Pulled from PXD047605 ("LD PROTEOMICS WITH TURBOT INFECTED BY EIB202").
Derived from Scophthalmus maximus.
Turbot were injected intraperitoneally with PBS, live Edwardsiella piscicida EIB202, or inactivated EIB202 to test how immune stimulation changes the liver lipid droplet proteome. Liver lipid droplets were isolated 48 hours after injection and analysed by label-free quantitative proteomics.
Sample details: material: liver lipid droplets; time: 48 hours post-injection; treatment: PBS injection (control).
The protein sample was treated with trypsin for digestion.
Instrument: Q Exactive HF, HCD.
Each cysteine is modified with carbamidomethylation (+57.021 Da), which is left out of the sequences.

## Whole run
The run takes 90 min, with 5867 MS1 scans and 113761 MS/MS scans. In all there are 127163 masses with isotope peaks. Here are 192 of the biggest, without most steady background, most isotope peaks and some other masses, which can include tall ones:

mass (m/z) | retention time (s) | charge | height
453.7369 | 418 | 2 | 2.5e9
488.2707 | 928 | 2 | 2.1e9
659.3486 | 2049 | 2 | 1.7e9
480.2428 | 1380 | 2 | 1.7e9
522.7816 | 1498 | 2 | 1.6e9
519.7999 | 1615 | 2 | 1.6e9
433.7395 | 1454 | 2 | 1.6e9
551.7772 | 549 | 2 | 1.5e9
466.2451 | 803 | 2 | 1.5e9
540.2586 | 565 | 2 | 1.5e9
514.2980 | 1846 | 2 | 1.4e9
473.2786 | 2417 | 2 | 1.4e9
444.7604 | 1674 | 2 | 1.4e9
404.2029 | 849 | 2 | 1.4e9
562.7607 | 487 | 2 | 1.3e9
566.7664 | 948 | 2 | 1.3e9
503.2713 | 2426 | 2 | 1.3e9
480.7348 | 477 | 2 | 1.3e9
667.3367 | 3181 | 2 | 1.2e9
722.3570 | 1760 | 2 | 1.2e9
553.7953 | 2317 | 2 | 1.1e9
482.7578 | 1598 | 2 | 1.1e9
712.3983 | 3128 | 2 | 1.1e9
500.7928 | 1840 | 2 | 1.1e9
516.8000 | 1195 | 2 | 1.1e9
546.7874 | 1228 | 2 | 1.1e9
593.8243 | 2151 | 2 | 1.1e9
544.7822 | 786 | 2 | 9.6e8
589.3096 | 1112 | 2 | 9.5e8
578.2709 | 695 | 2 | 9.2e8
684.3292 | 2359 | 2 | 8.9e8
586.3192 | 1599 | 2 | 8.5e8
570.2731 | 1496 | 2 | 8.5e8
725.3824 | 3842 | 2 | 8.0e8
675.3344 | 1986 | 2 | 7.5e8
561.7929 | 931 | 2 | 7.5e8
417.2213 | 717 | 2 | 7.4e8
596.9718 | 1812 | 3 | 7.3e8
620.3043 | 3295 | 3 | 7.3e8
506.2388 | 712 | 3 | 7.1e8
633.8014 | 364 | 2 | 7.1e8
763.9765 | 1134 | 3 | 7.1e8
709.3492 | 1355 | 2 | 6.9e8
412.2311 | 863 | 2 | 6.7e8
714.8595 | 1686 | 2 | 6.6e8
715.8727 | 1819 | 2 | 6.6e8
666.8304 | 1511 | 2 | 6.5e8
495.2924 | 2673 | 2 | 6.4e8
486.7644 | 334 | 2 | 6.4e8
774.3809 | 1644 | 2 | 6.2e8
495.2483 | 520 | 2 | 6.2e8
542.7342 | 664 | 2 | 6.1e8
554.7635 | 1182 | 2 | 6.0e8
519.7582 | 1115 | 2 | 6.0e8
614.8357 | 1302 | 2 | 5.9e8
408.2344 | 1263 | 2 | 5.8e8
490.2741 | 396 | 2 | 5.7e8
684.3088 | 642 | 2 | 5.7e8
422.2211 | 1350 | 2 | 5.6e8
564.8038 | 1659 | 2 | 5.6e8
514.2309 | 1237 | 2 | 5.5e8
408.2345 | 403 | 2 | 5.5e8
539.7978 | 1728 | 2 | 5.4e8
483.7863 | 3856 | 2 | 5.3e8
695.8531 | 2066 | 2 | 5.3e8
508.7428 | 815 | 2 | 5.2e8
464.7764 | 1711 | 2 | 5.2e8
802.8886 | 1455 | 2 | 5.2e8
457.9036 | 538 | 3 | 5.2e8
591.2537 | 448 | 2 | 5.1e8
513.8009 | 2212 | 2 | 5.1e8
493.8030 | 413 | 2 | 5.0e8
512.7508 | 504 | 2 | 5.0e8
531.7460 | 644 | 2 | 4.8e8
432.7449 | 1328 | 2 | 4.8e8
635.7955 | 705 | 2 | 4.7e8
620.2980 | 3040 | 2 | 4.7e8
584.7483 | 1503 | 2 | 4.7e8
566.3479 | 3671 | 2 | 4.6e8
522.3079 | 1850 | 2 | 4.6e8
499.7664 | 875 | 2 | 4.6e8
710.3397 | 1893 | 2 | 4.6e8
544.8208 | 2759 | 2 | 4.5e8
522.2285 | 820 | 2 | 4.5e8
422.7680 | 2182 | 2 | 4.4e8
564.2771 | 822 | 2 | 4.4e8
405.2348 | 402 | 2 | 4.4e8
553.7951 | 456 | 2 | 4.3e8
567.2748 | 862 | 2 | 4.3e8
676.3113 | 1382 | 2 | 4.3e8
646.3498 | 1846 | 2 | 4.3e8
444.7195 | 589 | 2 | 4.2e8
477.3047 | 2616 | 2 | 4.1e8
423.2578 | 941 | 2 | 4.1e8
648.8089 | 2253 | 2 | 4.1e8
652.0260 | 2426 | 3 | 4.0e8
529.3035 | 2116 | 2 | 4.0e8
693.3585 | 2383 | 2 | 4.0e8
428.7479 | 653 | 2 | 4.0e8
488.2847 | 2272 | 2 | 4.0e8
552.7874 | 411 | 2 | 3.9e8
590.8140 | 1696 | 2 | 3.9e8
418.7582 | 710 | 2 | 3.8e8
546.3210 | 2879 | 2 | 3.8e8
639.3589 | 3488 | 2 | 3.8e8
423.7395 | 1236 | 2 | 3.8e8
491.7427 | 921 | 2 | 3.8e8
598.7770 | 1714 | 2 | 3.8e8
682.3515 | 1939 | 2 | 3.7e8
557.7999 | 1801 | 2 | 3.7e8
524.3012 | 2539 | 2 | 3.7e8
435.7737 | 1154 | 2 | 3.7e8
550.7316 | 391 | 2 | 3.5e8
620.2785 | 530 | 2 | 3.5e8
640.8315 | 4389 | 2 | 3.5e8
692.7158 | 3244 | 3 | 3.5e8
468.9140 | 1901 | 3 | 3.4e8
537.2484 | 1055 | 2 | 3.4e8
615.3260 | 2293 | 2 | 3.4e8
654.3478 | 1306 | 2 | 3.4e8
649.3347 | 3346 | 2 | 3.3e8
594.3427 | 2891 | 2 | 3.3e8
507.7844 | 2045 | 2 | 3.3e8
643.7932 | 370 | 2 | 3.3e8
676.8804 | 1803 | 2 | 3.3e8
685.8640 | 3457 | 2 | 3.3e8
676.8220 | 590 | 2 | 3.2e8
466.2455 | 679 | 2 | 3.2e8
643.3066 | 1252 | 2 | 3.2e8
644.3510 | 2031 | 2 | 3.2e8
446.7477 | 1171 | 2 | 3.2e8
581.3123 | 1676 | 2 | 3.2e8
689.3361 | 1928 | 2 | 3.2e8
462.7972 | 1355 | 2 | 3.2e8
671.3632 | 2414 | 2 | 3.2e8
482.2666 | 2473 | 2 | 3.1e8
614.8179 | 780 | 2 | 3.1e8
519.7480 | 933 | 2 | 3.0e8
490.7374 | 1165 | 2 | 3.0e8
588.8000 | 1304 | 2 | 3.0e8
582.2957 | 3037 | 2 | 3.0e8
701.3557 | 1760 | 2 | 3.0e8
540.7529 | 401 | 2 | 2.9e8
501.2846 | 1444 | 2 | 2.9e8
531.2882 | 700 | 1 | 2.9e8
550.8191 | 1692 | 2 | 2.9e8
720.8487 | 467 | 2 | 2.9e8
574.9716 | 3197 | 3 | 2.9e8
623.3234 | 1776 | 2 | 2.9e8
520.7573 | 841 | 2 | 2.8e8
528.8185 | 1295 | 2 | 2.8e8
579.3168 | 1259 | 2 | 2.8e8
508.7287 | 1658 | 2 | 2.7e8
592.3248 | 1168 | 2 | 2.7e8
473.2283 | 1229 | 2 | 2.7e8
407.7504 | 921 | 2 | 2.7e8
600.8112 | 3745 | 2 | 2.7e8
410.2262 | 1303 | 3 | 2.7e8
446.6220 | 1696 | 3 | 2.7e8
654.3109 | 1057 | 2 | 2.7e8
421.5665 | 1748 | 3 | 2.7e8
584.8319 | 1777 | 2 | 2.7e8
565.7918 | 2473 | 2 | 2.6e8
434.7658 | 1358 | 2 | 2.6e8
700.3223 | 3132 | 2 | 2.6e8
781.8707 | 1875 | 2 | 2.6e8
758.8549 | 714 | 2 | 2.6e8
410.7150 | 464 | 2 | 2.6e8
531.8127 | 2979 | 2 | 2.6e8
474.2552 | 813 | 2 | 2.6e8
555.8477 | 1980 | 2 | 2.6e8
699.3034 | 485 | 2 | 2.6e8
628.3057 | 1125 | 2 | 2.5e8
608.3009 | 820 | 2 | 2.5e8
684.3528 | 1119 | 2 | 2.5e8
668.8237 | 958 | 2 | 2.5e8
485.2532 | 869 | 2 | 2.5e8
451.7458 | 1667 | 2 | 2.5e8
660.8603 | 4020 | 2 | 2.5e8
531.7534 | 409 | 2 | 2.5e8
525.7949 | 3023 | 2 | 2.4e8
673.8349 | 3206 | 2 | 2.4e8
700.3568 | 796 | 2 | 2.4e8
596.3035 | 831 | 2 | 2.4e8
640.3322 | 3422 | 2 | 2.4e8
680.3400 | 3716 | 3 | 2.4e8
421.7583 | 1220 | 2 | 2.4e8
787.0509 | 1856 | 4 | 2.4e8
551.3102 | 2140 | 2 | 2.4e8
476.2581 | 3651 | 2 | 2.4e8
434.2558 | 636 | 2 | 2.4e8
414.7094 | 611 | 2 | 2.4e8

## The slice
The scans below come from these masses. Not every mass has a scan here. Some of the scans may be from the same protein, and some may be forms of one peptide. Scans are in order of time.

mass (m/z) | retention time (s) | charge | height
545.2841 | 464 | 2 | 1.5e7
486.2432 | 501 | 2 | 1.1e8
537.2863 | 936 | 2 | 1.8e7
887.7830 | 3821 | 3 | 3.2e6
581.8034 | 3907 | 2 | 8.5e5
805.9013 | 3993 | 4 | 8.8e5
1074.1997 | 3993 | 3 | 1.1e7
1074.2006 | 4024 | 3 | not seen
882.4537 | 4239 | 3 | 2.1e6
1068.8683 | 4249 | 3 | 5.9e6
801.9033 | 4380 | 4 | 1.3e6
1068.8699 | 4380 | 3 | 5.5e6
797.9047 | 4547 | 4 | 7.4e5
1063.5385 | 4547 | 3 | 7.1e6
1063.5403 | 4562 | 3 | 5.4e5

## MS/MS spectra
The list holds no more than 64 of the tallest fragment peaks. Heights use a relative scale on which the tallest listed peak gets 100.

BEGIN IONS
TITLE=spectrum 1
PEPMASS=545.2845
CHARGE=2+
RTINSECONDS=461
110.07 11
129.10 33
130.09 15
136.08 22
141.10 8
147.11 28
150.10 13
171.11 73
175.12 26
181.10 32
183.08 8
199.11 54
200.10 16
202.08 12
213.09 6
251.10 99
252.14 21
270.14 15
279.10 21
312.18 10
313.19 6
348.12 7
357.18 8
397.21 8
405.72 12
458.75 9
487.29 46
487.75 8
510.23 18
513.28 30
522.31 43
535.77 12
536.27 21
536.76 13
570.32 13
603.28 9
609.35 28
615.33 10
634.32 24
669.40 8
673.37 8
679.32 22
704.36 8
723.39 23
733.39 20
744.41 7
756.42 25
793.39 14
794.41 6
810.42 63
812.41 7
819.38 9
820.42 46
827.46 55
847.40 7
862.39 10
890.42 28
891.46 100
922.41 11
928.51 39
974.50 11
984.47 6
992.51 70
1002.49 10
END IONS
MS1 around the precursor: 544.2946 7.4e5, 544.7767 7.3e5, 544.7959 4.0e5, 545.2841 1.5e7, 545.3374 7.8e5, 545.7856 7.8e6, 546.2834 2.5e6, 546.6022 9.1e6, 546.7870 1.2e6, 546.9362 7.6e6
Peak annotations: 147.11 y1+ | 487.29 y5+ | 634.32 y6+ | 733.39 y7+ | 820.42 y8+ | 891.46 y9+ | 992.51 y10+ | 199.11 b2+ | 270.14 b3+ | 357.18 b4+ | 603.28 b6+ | 129.10 y1-H2O+ | 130.09 y1-NH3+ | 570.32 y6-CH4SO+ | 756.42 y8-CH4SO+ | 827.46 y9-CH4SO+ | 928.51 y10-CH4SO+ | 974.50 y10-H2O+ | 487.75 y10-H2O++ | 181.10 b2-H2O+ | 252.14 b3-H2O+ | 171.11 a2+ | 513.28 parent-CH4SO++ | 536.27 parent-H2O++ | 536.76 parent-NH3++
What it could be:
  PTASVM(+15.99)PSGVK (99%)

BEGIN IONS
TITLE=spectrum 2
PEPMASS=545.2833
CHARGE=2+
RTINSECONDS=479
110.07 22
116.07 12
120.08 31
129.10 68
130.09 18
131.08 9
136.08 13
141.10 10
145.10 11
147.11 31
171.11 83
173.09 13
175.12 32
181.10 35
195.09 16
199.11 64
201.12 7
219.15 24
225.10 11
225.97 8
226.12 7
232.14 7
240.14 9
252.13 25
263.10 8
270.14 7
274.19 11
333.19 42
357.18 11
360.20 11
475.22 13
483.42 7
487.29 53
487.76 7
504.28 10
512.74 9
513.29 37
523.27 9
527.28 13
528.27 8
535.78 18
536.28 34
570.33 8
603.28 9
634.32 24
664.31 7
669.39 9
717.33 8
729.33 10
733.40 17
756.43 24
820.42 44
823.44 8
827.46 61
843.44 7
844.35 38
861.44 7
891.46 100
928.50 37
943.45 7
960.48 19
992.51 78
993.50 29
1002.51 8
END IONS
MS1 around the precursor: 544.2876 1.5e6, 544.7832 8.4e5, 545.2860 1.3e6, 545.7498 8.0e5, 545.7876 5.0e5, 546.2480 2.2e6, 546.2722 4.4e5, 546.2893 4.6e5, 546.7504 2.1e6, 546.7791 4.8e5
Same precursor as scan 1 and at about the same time. Shared peaks include scan 1's b6+, y1+, y5+, y6+, y7+, y8+, y9+ and y10+.
Peak annotations: 147.11 y1+ | 487.29 y5+ | 634.32 y6+ | 733.40 y7+ | 820.42 y8+ | 891.46 y9+ | 992.51 y10+ | 199.11 b2+ | 270.14 b3+ | 357.18 b4+ | 603.28 b6+ | 943.45 b10+ | 129.10 y1-H2O+ | 130.09 y1-NH3+ | 570.33 y6-CH4SO+ | 756.43 y8-CH4SO+ | 827.46 y9-CH4SO+ | 928.50 y10-CH4SO+ | 181.10 b2-H2O+ | 252.13 b3-H2O+ | 171.11 a2+ | 513.29 parent-CH4SO++ | 536.28 parent-H2O++ | 145.10 internal TA-CO | 173.09 internal TA
What it could be:
  PTASVM(+15.99)PSGVK (99%)

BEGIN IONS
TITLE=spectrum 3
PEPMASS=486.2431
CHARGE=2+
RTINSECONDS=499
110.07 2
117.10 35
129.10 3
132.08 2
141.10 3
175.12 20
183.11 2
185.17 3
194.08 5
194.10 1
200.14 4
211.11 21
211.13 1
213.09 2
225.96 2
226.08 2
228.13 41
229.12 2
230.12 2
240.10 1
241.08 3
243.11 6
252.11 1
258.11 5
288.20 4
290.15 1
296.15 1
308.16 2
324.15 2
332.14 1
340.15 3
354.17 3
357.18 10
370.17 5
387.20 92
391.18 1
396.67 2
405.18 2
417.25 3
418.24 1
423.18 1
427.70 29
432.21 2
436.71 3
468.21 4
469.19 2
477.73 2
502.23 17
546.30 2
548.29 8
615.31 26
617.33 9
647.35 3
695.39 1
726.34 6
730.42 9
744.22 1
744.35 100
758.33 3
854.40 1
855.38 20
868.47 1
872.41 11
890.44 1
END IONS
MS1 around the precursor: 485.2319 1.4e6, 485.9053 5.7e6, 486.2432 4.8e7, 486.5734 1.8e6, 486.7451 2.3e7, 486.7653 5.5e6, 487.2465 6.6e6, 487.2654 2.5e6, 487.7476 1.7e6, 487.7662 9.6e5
Peak annotations: 175.12 y1+ | 290.15 y2+ | 387.20 y3+ | 502.23 y4+ | 615.31 y5+ | 308.16 y5++ | 744.35 y6+ | 872.41 y7+ | 436.71 y7++ | 228.13 b2+ | 357.18 b3+ | 370.17 y3-NH3+ | 726.34 y6-H2O+ | 854.40 y7-H2O+ | 855.38 y7-NH3+ | 427.70 y7-H2O++ | 211.11 b2-NH3+ | 340.15 b3-NH3+ | 200.14 a2+ | 477.73 parent-NH3++ | 213.09 internal DP | 230.12 internal QE-CO | 240.10 internal QE-H2O | 258.11 internal QE
What it could be:
  VQELDPDR (99%)
Probably mixed in: NQIAQSGVR (2+), giving 243.11 b2+ | 418.24 y4+ | 546.30 y5+ | 617.33 y6+ | 730.42 y7+

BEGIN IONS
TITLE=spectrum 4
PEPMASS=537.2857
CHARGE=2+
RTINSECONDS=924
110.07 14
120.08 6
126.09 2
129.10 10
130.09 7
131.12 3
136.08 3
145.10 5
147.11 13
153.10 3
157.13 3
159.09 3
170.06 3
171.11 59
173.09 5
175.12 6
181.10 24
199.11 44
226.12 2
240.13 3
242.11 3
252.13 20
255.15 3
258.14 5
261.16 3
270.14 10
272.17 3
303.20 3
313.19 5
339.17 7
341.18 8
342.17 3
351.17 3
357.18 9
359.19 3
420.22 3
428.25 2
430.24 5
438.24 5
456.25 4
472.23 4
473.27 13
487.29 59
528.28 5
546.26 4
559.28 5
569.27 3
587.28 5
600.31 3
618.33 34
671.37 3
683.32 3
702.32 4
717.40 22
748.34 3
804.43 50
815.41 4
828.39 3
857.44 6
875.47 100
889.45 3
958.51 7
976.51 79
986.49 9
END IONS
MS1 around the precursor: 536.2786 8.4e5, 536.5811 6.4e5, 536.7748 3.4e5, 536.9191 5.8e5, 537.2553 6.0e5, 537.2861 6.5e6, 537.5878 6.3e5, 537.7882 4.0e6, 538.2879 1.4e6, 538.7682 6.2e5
Relative to scan 2, the neutral mass is about 16.00 Da lighter. Shared peaks include that scan's b2+, b3+, b4+, y1+ and y5+. Shifted by that mass: that scan's b6+ to 587.28, y6+ to 618.33, y7+ to 717.40, y8+ to 804.43, y9+ to 875.47.
Peak annotations: 147.11 y1+ | 303.20 y3+ | 487.29 y5+ | 618.33 y6+ | 717.40 y7+ | 804.43 y8+ | 875.47 y9+ | 438.24 y9++ | 976.51 y10+ | 199.11 b2+ | 270.14 b3+ | 357.18 b4+ | 456.25 b5+ | 587.28 b6+ | 828.39 b9+ | 129.10 y1-H2O+ | 130.09 y1-NH3+ | 600.31 y6-H2O+ | 958.51 y10-H2O+ | 181.10 b2-H2O+ | 252.13 b3-H2O+ | 339.17 b4-H2O+ | 569.27 b6-H2O+ | 171.11 a2+ | 428.25 a5+ | 528.28 parent-H2O++ | 145.10 internal TA-CO | 173.09 internal TA | 240.13 internal ASV-H2O | 242.11 internal PSG | 258.14 internal ASV | 341.18 internal PSGV | 359.19 internal TASV
What it could be:
  PTASVMPSGVK (99%)

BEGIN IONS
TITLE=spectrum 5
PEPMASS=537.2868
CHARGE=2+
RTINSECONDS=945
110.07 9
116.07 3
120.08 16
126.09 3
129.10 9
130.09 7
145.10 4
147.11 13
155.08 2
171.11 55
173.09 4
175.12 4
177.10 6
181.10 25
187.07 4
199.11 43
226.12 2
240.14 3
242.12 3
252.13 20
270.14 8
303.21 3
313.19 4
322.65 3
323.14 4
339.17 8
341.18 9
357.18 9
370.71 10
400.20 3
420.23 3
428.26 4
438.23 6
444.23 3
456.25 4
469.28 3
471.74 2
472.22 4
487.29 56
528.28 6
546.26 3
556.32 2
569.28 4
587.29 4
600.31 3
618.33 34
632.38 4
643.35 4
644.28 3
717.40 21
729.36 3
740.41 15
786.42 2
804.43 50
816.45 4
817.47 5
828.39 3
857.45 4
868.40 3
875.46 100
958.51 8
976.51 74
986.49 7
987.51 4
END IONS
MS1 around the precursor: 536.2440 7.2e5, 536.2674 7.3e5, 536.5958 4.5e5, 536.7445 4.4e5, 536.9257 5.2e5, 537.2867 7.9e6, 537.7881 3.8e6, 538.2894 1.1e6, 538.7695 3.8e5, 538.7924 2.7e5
The same precursor as scan 4 and at about the same time. Recurring here: scan 4's y3+, y5+, y6+, y7+, y8+, y9+, y9++ and y10+.
Peak annotations: 147.11 y1+ | 303.21 y3+ | 487.29 y5+ | 618.33 y6+ | 717.40 y7+ | 804.43 y8+ | 875.46 y9+ | 438.23 y9++ | 976.51 y10+ | 199.11 b2+ | 270.14 b3+ | 357.18 b4+ | 456.25 b5+ | 587.29 b6+ | 828.39 b9+ | 129.10 y1-H2O+ | 130.09 y1-NH3+ | 469.28 y5-H2O+ | 600.31 y6-H2O+ | 786.42 y8-H2O+ | 857.45 y9-H2O+ | 958.51 y10-H2O+ | 181.10 b2-H2O+ | 252.13 b3-H2O+ | 339.17 b4-H2O+ | 569.28 b6-H2O+ | 171.11 a2+ | 528.28 parent-H2O++ | 145.10 internal TA-CO | 155.08 internal TA-H2O | 173.09 internal TA | 242.12 internal PSG | 341.18 internal PSGV
What it could be:
  PTASVMPSGVK (99%)

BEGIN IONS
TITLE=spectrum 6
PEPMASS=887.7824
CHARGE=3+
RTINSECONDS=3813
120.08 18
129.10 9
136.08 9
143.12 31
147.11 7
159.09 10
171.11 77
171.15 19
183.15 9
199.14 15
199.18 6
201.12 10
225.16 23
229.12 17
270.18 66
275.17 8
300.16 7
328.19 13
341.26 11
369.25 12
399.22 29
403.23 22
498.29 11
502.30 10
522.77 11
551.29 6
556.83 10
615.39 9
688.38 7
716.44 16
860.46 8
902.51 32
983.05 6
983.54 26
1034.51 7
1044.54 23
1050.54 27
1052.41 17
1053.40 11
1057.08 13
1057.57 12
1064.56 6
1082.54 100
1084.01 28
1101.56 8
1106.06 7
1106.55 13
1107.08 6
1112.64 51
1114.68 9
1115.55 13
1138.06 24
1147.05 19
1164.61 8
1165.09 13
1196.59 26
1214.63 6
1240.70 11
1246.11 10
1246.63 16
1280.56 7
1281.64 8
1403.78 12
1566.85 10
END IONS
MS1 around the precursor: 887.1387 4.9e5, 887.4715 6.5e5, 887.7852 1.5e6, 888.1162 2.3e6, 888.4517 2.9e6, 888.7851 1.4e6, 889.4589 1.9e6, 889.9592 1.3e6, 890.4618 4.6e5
Peak annotations: 147.11 y1+ | 275.17 y3+ | 403.23 y5+ | 502.30 y6+ | 615.39 y7+ | 716.44 y8+ | 902.51 y9+ | 1112.64 y11+ | 556.83 y11++ | 1240.70 y12+ | 1403.78 y13+ | 1566.85 y14+ | 1082.54 y19++ | 1147.05 y20++ | 1196.59 y21++ | 1246.11 y22++ | 1281.64 y23++ | 171.11 b2+ | 270.18 b3+ | 369.25 b4+ | 498.29 b5+ | 129.10 y1-H2O+ | 201.12 y2-NH3+ | 1050.54 y19-CH4SO++ | 1138.06 y20-H2O++ | 143.12 a2+ | 341.26 a4+ | 171.15 internal VV-CO | 199.14 internal VV | 229.12 internal VE | 328.19 internal VVE | 399.22 internal AVVE | 136.08 immonium Y | 159.09 immonium W
What it could be:
  VAVVEPSEM(+15.99)HYYQPIWTLVGAGAK (90%)

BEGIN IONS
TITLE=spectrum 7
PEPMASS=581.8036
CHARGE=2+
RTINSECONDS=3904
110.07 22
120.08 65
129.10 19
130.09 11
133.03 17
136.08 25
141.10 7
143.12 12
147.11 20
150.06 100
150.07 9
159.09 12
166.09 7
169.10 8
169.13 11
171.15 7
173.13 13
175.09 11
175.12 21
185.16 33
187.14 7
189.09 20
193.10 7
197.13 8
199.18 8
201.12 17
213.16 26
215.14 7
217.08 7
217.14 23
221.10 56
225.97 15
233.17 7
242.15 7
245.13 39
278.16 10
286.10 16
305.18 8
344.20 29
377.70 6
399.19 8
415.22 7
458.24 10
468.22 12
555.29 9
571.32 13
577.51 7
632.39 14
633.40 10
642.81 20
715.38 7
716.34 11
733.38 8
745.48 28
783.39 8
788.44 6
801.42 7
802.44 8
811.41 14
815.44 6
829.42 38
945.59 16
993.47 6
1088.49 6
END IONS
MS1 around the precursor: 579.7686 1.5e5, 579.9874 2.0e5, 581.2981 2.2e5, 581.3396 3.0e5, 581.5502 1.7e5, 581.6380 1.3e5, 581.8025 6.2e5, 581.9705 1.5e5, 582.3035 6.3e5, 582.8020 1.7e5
Peak annotations: 150.06 y1+ | 221.10 y2+ | 245.13 b2+ | 344.20 b3+ | 571.32 b6+ | 715.38 b8+ | 829.42 b10+ | 811.41 b10-H2O+ | 217.14 a2+ | 801.42 a10+ | 242.15 internal GIA
What it could be:
  MLVLGGGSGGIAM (99%)

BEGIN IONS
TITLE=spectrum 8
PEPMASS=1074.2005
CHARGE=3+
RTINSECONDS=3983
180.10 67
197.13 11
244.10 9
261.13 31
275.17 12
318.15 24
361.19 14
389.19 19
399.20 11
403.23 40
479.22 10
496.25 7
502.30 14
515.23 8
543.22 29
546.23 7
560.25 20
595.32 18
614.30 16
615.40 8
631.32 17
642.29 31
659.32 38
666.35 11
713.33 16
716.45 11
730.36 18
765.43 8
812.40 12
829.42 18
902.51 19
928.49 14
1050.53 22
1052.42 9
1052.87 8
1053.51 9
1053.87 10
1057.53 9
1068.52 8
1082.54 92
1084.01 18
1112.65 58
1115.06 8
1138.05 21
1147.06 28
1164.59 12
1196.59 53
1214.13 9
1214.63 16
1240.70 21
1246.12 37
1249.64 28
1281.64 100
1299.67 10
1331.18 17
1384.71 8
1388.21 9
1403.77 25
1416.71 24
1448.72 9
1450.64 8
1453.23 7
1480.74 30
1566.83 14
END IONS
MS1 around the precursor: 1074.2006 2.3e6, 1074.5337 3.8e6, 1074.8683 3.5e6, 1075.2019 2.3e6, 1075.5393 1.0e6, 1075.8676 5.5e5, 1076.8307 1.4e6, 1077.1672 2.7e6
Compared with scan 6, the neutral mass is about 559.25 Da heavier. Recurring here: scan 6's y12+, y13+, y14+, y19++, y20++, y21++, y22++ and y23++. Moved by the same mass: that scan's b2+ to 730.36 (b8+ here), b3+ to 829.42 (b9+ here), b4+ to 928.49 (b10+ here), b5+ to 1057.53 (b11+ here).
Peak annotations: 275.17 y3+ | 403.23 y5+ | 502.30 y6+ | 902.51 y9+ | 1112.65 y11+ | 1240.70 y12+ | 1403.77 y13+ | 1566.83 y14+ | 1082.54 y19++ | 1147.06 y20++ | 1196.59 y21++ | 1246.12 y22++ | 1281.64 y23++ | 1331.18 y24++ | 1388.21 y25++ | 1416.71 y26++ | 1480.74 y28++ | 261.13 b2+ | 318.15 b3+ | 389.19 b4+ | 560.25 b6+ | 659.32 b7+ | 730.36 b8+ | 829.42 b9+ | 928.49 b10+ | 1057.53 b11+ | 1050.53 y19-CH4SO++ | 1115.06 y20-CH4SO++ | 1138.05 y20-H2O++ | 1164.59 y21-CH4SO++ | 1214.13 y22-CH4SO++ | 1249.64 y23-CH4SO++ | 1384.71 y26-CH4SO++ | 197.13 b2-CH4SO+ | 496.25 b6-CH4SO+ | 543.22 b6-NH3+ | 595.32 b7-CH4SO+ | 642.29 b7-NH3+ | 666.35 b8-CH4SO+ | 713.33 b8-NH3+ | 765.43 b9-CH4SO+ | 812.40 b9-NH3+ | 361.19 a4+ | 631.32 a7+ | 1052.87 parent-CH4SO+++ | 1068.52 parent-NH3+++ | 1214.63 y22-CH4SO++ isotope
What it could be:
  LM(+15.99)GAGNVAVVEPSEM(+15.99)HYYQPIWTLVGAGAK (99%)

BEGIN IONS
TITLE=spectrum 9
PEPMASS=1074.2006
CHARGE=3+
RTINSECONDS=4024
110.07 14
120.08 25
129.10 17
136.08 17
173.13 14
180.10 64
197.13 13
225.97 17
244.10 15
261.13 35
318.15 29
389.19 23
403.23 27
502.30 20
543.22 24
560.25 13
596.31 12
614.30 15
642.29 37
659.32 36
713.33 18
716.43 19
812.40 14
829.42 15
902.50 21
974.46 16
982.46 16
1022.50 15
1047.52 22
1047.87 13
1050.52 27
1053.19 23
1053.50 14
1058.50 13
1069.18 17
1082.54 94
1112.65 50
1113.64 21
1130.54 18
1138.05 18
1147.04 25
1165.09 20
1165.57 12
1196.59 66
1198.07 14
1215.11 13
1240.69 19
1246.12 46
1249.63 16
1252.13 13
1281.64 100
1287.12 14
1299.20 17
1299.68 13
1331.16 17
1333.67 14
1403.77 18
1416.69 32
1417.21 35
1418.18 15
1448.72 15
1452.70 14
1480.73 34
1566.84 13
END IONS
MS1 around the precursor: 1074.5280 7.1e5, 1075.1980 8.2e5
Same precursor as scan 8. The peaks in common include scan 8's y19++, y20++, y21++, y22++, y23++, y24++, y26++ and y28++.
Peak annotations: 403.23 y5+ | 502.30 y6+ | 716.43 y8+ | 902.50 y9+ | 1112.65 y11+ | 1240.69 y12+ | 1403.77 y13+ | 1566.84 y14+ | 1082.54 y19++ | 1147.04 y20++ | 1196.59 y21++ | 1246.12 y22++ | 1281.64 y23++ | 1331.16 y24++ | 1416.69 y26++ | 1480.73 y28++ | 261.13 b2+ | 318.15 b3+ | 389.19 b4+ | 560.25 b6+ | 659.32 b7+ | 829.42 b9+ | 129.10 y1-H2O+ | 1138.05 y20-H2O++ | 197.13 b2-CH4SO+ | 543.22 b6-NH3+ | 642.29 b7-NH3+ | 713.33 b8-NH3+ | 812.40 b9-NH3+ | 110.07 immonium H | 136.08 immonium Y
What it could be:
  LM(+15.99)GAGNVAVVEPSEM(+15.99)HYYQPIWTLVGAGAK (99%)

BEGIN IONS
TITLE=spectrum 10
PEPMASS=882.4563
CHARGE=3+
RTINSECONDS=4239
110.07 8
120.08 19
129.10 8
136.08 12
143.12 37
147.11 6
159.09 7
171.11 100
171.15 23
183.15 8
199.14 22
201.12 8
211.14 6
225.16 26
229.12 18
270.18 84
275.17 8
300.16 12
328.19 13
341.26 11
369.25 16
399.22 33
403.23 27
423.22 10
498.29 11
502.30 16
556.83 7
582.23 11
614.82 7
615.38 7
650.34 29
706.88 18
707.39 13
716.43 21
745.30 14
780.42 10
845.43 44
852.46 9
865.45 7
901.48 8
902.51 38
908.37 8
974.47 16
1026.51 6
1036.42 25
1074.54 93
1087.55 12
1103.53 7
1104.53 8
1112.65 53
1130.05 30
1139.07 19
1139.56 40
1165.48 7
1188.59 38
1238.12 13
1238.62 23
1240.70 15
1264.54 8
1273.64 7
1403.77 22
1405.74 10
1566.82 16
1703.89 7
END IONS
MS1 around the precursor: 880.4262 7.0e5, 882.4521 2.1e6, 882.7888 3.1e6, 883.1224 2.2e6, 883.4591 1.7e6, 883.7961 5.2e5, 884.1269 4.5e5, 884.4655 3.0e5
Compared with scan 6, this peptide measures about 15.98 Da lighter. Recurring here: scan 6's y7+, y8+, y9+, y11+, y11++, y12+, y13+ and y14+. Moved by the same mass, divided by the ion's charge: scan 6's y19++ to 1074.54, y20++ to 1139.07, y21++ to 1188.59, y22++ to 1238.12, y23++ to 1273.64.
Peak annotations: 147.11 y1+ | 275.17 y3+ | 403.23 y5+ | 502.30 y6+ | 615.38 y7+ | 716.43 y8+ | 902.51 y9+ | 1112.65 y11+ | 556.83 y11++ | 1240.70 y12+ | 1403.77 y13+ | 1566.82 y14+ | 1703.89 y15+ | 852.46 y15++ | 1074.54 y19++ | 1139.07 y20++ | 1188.59 y21++ | 1238.12 y22++ | 1273.64 y23++ | 171.11 b2+ | 270.18 b3+ | 369.25 b4+ | 498.29 b5+ | 129.10 y1-H2O+ | 201.12 y2-NH3+ | 1130.05 y20-H2O++ | 143.12 a2+ | 341.26 a4+ | 171.15 internal VV-CO | 183.15 internal PI-CO | 199.14 internal VV | 211.14 internal PI | 229.12 internal VE | 328.19 internal VVE | 399.22 internal AVVE | 582.23 internal PSEMH | 745.30 internal PSEMHY | 110.07 immonium H | 136.08 immonium Y | 159.09 immonium W | 1238.62 y22++ isotope
What it could be:
  VAVVEPSEMHYYQPIWTLVGAGAK (99%)

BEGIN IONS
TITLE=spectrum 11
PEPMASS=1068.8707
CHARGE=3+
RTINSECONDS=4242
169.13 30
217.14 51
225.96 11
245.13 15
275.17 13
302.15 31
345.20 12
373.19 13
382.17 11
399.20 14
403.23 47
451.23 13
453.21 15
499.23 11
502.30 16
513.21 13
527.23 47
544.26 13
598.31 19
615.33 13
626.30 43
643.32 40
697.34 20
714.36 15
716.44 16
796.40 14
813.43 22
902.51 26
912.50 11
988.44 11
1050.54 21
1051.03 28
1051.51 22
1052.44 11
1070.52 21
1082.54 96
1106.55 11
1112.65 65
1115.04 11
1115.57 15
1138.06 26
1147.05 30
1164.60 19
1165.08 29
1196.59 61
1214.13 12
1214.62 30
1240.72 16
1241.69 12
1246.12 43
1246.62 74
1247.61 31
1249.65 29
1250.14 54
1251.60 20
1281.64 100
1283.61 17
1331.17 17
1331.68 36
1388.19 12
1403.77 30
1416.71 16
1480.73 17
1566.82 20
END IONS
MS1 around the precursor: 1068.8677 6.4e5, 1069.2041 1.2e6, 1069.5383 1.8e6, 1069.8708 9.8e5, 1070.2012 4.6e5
Relative to scan 8, this peptide measures about 15.99 Da lighter. Shared peaks include that scan's y20++, y21++, y22++, y23++, y24++, y25++, y26++ and y28++. Moved by the same mass: scan 8's b2+ to 245.13, b3+ to 302.15, b4+ to 373.19, b6+ to 544.26, b7+ to 643.32.
Peak annotations: 275.17 y3+ | 403.23 y5+ | 502.30 y6+ | 902.51 y9+ | 1112.65 y11+ | 1240.72 y12+ | 1403.77 y13+ | 1566.82 y14+ | 1082.54 y19++ | 1147.05 y20++ | 1196.59 y21++ | 1246.12 y22++ | 1281.64 y23++ | 1331.17 y24++ | 1388.19 y25++ | 1416.71 y26++ | 1480.73 y28++ | 245.13 b2+ | 302.15 b3+ | 373.19 b4+ | 544.26 b6+ | 643.32 b7+ | 714.36 b8+ | 813.43 b9+ | 912.50 b10+ | 1138.06 y20-H2O++ | 527.23 b6-NH3+ | 626.30 b7-NH3+ | 697.34 b8-NH3+ | 796.40 b9-NH3+ | 217.14 a2+ | 345.20 a4+ | 615.33 a7+ | 1246.62 y22++ isotope | 1331.68 y24++ isotope
What it could be:
  LMGAGNVAVVEPSEM(+15.99)HYYQPIWTLVGAGAK (99%)

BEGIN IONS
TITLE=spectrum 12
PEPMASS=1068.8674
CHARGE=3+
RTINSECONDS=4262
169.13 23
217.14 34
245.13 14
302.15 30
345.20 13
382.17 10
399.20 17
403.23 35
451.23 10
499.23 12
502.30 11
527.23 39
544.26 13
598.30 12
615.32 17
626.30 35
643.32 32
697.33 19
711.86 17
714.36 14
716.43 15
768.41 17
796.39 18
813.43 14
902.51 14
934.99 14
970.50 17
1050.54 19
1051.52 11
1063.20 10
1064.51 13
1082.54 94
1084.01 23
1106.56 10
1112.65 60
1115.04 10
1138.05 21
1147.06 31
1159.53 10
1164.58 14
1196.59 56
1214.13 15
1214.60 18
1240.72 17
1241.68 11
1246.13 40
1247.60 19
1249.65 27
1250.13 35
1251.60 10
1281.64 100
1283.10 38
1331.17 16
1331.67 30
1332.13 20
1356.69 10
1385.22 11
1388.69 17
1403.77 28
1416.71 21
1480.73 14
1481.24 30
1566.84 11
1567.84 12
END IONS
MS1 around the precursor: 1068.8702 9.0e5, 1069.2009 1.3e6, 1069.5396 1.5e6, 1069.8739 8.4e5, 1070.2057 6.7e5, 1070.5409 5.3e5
The same precursor as scan 11 and at about the same time. Recurring here: that scan's y19++, y20++, y21++, y22++, y23++, y24++, y26++ and y28++.
Peak annotations: 403.23 y5+ | 502.30 y6+ | 716.43 y8+ | 902.51 y9+ | 1112.65 y11+ | 1240.72 y12+ | 1403.77 y13+ | 1566.84 y14+ | 1082.54 y19++ | 1147.06 y20++ | 1196.59 y21++ | 1246.13 y22++ | 1281.64 y23++ | 1331.17 y24++ | 1416.71 y26++ | 1480.73 y28++ | 245.13 b2+ | 302.15 b3+ | 544.26 b6+ | 643.32 b7+ | 714.36 b8+ | 813.43 b9+ | 1138.05 y20-H2O++ | 1164.58 y21-CH4SO++ | 1214.13 y22-CH4SO++ | 1249.65 y23-CH4SO++ | 527.23 b6-NH3+ | 626.30 b7-NH3+ | 697.33 b8-NH3+ | 796.39 b9-NH3+ | 217.14 a2+ | 1063.20 parent-NH3+++ | 1331.67 y24++ isotope | 1481.24 y28++ isotope | 1567.84 y14+ isotope
What it could be:
  LMGAGNVAVVEPSEM(+15.99)HYYQPIWTLVGAGAK (99%)

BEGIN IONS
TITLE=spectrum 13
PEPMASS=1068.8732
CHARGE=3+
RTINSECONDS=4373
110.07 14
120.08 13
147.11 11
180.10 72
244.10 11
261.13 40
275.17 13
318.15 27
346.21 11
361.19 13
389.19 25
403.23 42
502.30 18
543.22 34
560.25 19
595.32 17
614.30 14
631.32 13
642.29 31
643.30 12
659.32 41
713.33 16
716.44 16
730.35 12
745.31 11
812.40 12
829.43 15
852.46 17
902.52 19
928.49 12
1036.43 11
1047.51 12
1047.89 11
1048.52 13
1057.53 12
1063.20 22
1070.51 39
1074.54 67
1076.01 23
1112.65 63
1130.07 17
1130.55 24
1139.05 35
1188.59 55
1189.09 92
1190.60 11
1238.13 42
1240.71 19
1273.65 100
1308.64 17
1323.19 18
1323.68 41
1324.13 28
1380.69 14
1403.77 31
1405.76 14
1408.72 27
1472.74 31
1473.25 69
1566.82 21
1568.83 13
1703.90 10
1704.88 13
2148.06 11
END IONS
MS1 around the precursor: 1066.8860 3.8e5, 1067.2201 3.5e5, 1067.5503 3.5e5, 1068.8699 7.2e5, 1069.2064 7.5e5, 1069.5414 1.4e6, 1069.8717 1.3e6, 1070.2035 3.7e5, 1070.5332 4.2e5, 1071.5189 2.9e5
The same precursor as scan 11, but 2 min later. A modification may sit on another residue here, which would move the fragments between the two sites. Recurring here: scan 11's y3+, y5+, y6+, y9+, y11+, y12+, y13+ and y14+.
Peak annotations: 147.11 y1+ | 275.17 y3+ | 346.21 y4+ | 403.23 y5+ | 502.30 y6+ | 716.44 y8+ | 902.52 y9+ | 1112.65 y11+ | 1240.71 y12+ | 1403.77 y13+ | 1566.82 y14+ | 1703.90 y15+ | 852.46 y15++ | 2148.06 y19+ | 1074.54 y19++ | 1139.05 y20++ | 1188.59 y21++ | 1238.13 y22++ | 1273.65 y23++ | 1323.19 y24++ | 1408.72 y26++ | 1472.74 y28++ | 261.13 b2+ | 318.15 b3+ | 389.19 b4+ | 560.25 b6+ | 659.32 b7+ | 730.35 b8+ | 829.43 b9+ | 928.49 b10+ | 1057.53 b11+ | 1130.07 y20-H2O++ | 1130.55 y20-NH3++ | 543.22 b6-NH3+ | 595.32 b7-CH4SO+ | 642.29 b7-NH3+ | 713.33 b8-NH3+ | 812.40 b9-NH3+ | 361.19 a4+ | 631.32 a7+ | 1063.20 parent-NH3+++ | 110.07 immonium H | 1189.09 y21++ isotope | 1323.68 y24++ isotope | 1473.25 y28++ isotope
What it could be:
  LM(+15.99)GAGNVAVVEPSEMHYYQPIWTLVGAGAK (90%)

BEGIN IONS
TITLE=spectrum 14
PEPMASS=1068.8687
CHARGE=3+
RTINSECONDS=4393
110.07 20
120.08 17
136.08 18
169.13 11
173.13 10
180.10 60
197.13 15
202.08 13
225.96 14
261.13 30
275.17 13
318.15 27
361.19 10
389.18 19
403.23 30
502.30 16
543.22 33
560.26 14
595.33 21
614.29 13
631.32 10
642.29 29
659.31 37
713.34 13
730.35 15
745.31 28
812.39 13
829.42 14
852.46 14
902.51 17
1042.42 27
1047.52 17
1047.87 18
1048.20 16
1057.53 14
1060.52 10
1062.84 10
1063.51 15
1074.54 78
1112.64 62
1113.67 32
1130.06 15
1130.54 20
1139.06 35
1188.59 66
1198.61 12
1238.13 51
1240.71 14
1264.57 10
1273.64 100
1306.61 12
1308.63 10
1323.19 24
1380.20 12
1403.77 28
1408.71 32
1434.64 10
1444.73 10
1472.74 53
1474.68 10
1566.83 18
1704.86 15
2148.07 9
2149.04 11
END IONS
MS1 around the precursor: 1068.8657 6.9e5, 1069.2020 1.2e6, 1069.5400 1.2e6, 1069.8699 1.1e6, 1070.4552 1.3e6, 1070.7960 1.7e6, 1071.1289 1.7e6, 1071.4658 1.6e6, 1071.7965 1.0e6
Same precursor as scan 12, but 2 min later. A modification may sit on another residue here, which would move the fragments between the two sites. Shared peaks include that scan's y5+, y6+, y9+, y11+, y12+, y13+ and y14+.
Peak annotations: 275.17 y3+ | 403.23 y5+ | 502.30 y6+ | 902.51 y9+ | 1112.64 y11+ | 1240.71 y12+ | 1403.77 y13+ | 1566.83 y14+ | 852.46 y15++ | 2148.07 y19+ | 1074.54 y19++ | 1139.06 y20++ | 1188.59 y21++ | 1238.13 y22++ | 1273.64 y23++ | 1323.19 y24++ | 1380.20 y25++ | 1408.71 y26++ | 1472.74 y28++ | 261.13 b2+ | 318.15 b3+ | 389.18 b4+ | 560.26 b6+ | 659.31 b7+ | 730.35 b8+ | 829.42 b9+ | 1057.53 b11+ | 1130.06 y20-H2O++ | 1130.54 y20-NH3++ | 197.13 b2-CH4SO+ | 543.22 b6-NH3+ | 642.29 b7-NH3+ | 713.34 b8-NH3+ | 812.39 b9-NH3+ | 361.19 a4+ | 110.07 immonium H | 136.08 immonium Y
What it could be:
  LM(+15.99)GAGNVAVVEPSEMHYYQPIWTLVGAGAK (99%)

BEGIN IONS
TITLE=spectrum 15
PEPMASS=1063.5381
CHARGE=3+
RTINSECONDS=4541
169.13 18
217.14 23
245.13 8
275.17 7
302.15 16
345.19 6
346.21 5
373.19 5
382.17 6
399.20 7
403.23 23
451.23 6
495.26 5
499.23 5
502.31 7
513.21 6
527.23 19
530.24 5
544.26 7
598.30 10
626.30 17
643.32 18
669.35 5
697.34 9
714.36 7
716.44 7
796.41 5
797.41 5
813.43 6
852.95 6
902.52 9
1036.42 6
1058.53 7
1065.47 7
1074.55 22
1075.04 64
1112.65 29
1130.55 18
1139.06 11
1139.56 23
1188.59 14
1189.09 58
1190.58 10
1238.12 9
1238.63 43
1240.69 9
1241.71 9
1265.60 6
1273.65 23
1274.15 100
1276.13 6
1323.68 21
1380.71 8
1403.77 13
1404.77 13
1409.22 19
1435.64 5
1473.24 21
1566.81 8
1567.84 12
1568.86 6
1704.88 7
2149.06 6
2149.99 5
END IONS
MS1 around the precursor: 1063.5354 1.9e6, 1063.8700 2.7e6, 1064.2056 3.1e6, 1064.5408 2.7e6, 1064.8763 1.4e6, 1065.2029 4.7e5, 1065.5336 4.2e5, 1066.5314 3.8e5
Against scan 12, the neutral mass is about 15.99 Da lighter. The peaks in common include that scan's y5+, y6+, y8+, y9+, y11+, y12+, y13+ and y14+. Shifted by that mass, divided by the ion's charge: scan 12's y19++ to 1074.55, y20++ to 1139.06, y21++ to 1188.59, y22++ to 1238.12, y23++ to 1273.65.
Peak annotations: 275.17 y3+ | 346.21 y4+ | 403.23 y5+ | 502.31 y6+ | 716.44 y8+ | 902.52 y9+ | 1112.65 y11+ | 1240.69 y12+ | 1403.77 y13+ | 1566.81 y14+ | 1074.55 y19++ | 1139.06 y20++ | 1188.59 y21++ | 1238.12 y22++ | 1273.65 y23++ | 245.13 b2+ | 302.15 b3+ | 373.19 b4+ | 544.26 b6+ | 643.32 b7+ | 714.36 b8+ | 813.43 b9+ | 1130.55 y20-NH3++ | 527.23 b6-NH3+ | 626.30 b7-NH3+ | 697.34 b8-NH3+ | 796.41 b9-NH3+ | 217.14 a2+ | 345.19 a4+ | 797.41 b9-NH3+ isotope | 1139.56 y20++ isotope | 1404.77 y13+ isotope
What it could be:
  LMGAGNVAVVEPSEMHYYQPIWTLVGAGAK (99%)

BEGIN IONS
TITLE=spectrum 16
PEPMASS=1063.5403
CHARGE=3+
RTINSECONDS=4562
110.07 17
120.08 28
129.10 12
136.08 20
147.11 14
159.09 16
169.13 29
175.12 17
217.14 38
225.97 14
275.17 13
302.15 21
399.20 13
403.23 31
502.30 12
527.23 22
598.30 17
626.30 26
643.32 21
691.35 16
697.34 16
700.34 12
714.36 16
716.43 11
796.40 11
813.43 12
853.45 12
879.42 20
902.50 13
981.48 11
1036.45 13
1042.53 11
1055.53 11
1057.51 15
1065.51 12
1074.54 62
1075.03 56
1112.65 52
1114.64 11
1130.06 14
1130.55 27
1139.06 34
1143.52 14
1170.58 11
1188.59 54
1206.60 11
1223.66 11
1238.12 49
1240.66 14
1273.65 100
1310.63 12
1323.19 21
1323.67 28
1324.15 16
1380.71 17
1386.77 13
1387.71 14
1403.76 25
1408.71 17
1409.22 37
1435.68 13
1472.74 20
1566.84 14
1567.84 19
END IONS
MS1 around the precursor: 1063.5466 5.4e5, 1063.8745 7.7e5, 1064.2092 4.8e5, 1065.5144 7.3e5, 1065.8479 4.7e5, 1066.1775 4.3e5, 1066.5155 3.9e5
Same precursor as scan 15 and at about the same time. The peaks in common include that scan's y11+, y13+, y14+, y19++, y20++, y21++, y22++ and y23++.
Peak annotations: 147.11 y1+ | 275.17 y3+ | 403.23 y5+ | 502.30 y6+ | 716.43 y8+ | 902.50 y9+ | 1112.65 y11+ | 1403.76 y13+ | 1566.84 y14+ | 1074.54 y19++ | 1139.06 y20++ | 1188.59 y21++ | 1238.12 y22++ | 1273.65 y23++ | 1323.19 y24++ | 1408.71 y26++ | 1472.74 y28++ | 302.15 b3+ | 643.32 b7+ | 714.36 b8+ | 813.43 b9+ | 129.10 y1-H2O+ | 1386.77 y13-NH3+ | 1130.06 y20-H2O++ | 1130.55 y20-NH3++ | 527.23 b6-NH3+ | 626.30 b7-NH3+ | 697.34 b8-NH3+ | 796.40 b9-NH3+ | 217.14 a2+ | 110.07 immonium H | 136.08 immonium Y | 159.09 immonium W | 1567.84 y14+ isotope
What it could be:
  LMGAGNVAVVEPSEMHYYQPIWTLVGAGAK (99%)

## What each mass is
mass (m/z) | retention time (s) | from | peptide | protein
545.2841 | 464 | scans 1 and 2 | PTASVM(+15.99)PSGVK | sqor
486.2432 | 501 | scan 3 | VQELDPDR | sqor
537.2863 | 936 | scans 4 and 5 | PTASVMPSGVK | sqor
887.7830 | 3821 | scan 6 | VAVVEPSEM(+15.99)HYYQPIWTLVGAGAK | sqor
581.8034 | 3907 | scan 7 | MLVLGGGSGGIAM | sqor
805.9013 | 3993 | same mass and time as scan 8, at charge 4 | LM(+15.99)GAGNVAVVEPSEM(+15.99)HYYQPIWTLVGAGAK | sqor
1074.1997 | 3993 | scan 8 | LM(+15.99)GAGNVAVVEPSEM(+15.99)HYYQPIWTLVGAGAK | sqor
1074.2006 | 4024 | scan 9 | LM(+15.99)GAGNVAVVEPSEM(+15.99)HYYQPIWTLVGAGAK | sqor
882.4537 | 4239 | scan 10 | VAVVEPSEMHYYQPIWTLVGAGAK | sqor
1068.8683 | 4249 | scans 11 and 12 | LMGAGNVAVVEPSEM(+15.99)HYYQPIWTLVGAGAK | sqor
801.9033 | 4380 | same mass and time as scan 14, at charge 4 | LM(+15.99)GAGNVAVVEPSEMHYYQPIWTLVGAGAK | sqor
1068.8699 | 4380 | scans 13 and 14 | LM(+15.99)GAGNVAVVEPSEMHYYQPIWTLVGAGAK | sqor
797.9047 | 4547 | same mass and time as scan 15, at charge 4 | LMGAGNVAVVEPSEMHYYQPIWTLVGAGAK | sqor
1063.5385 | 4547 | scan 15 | LMGAGNVAVVEPSEMHYYQPIWTLVGAGAK | sqor
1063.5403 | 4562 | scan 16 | LMGAGNVAVVEPSEMHYYQPIWTLVGAGAK | sqor

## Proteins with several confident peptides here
- Scans 1, 2, 3, 4, 5, 6, 7, 8, 9, 10, 11, 12, 13, 14, 15 and 16: 5 peptides of Sulfide:quinone oxidoreductase, mitochondrial (sqor, A0A8D3AGT1). These scans cover residues 44-56, 63-92, 100-110 and 116-123 of its 448 residues.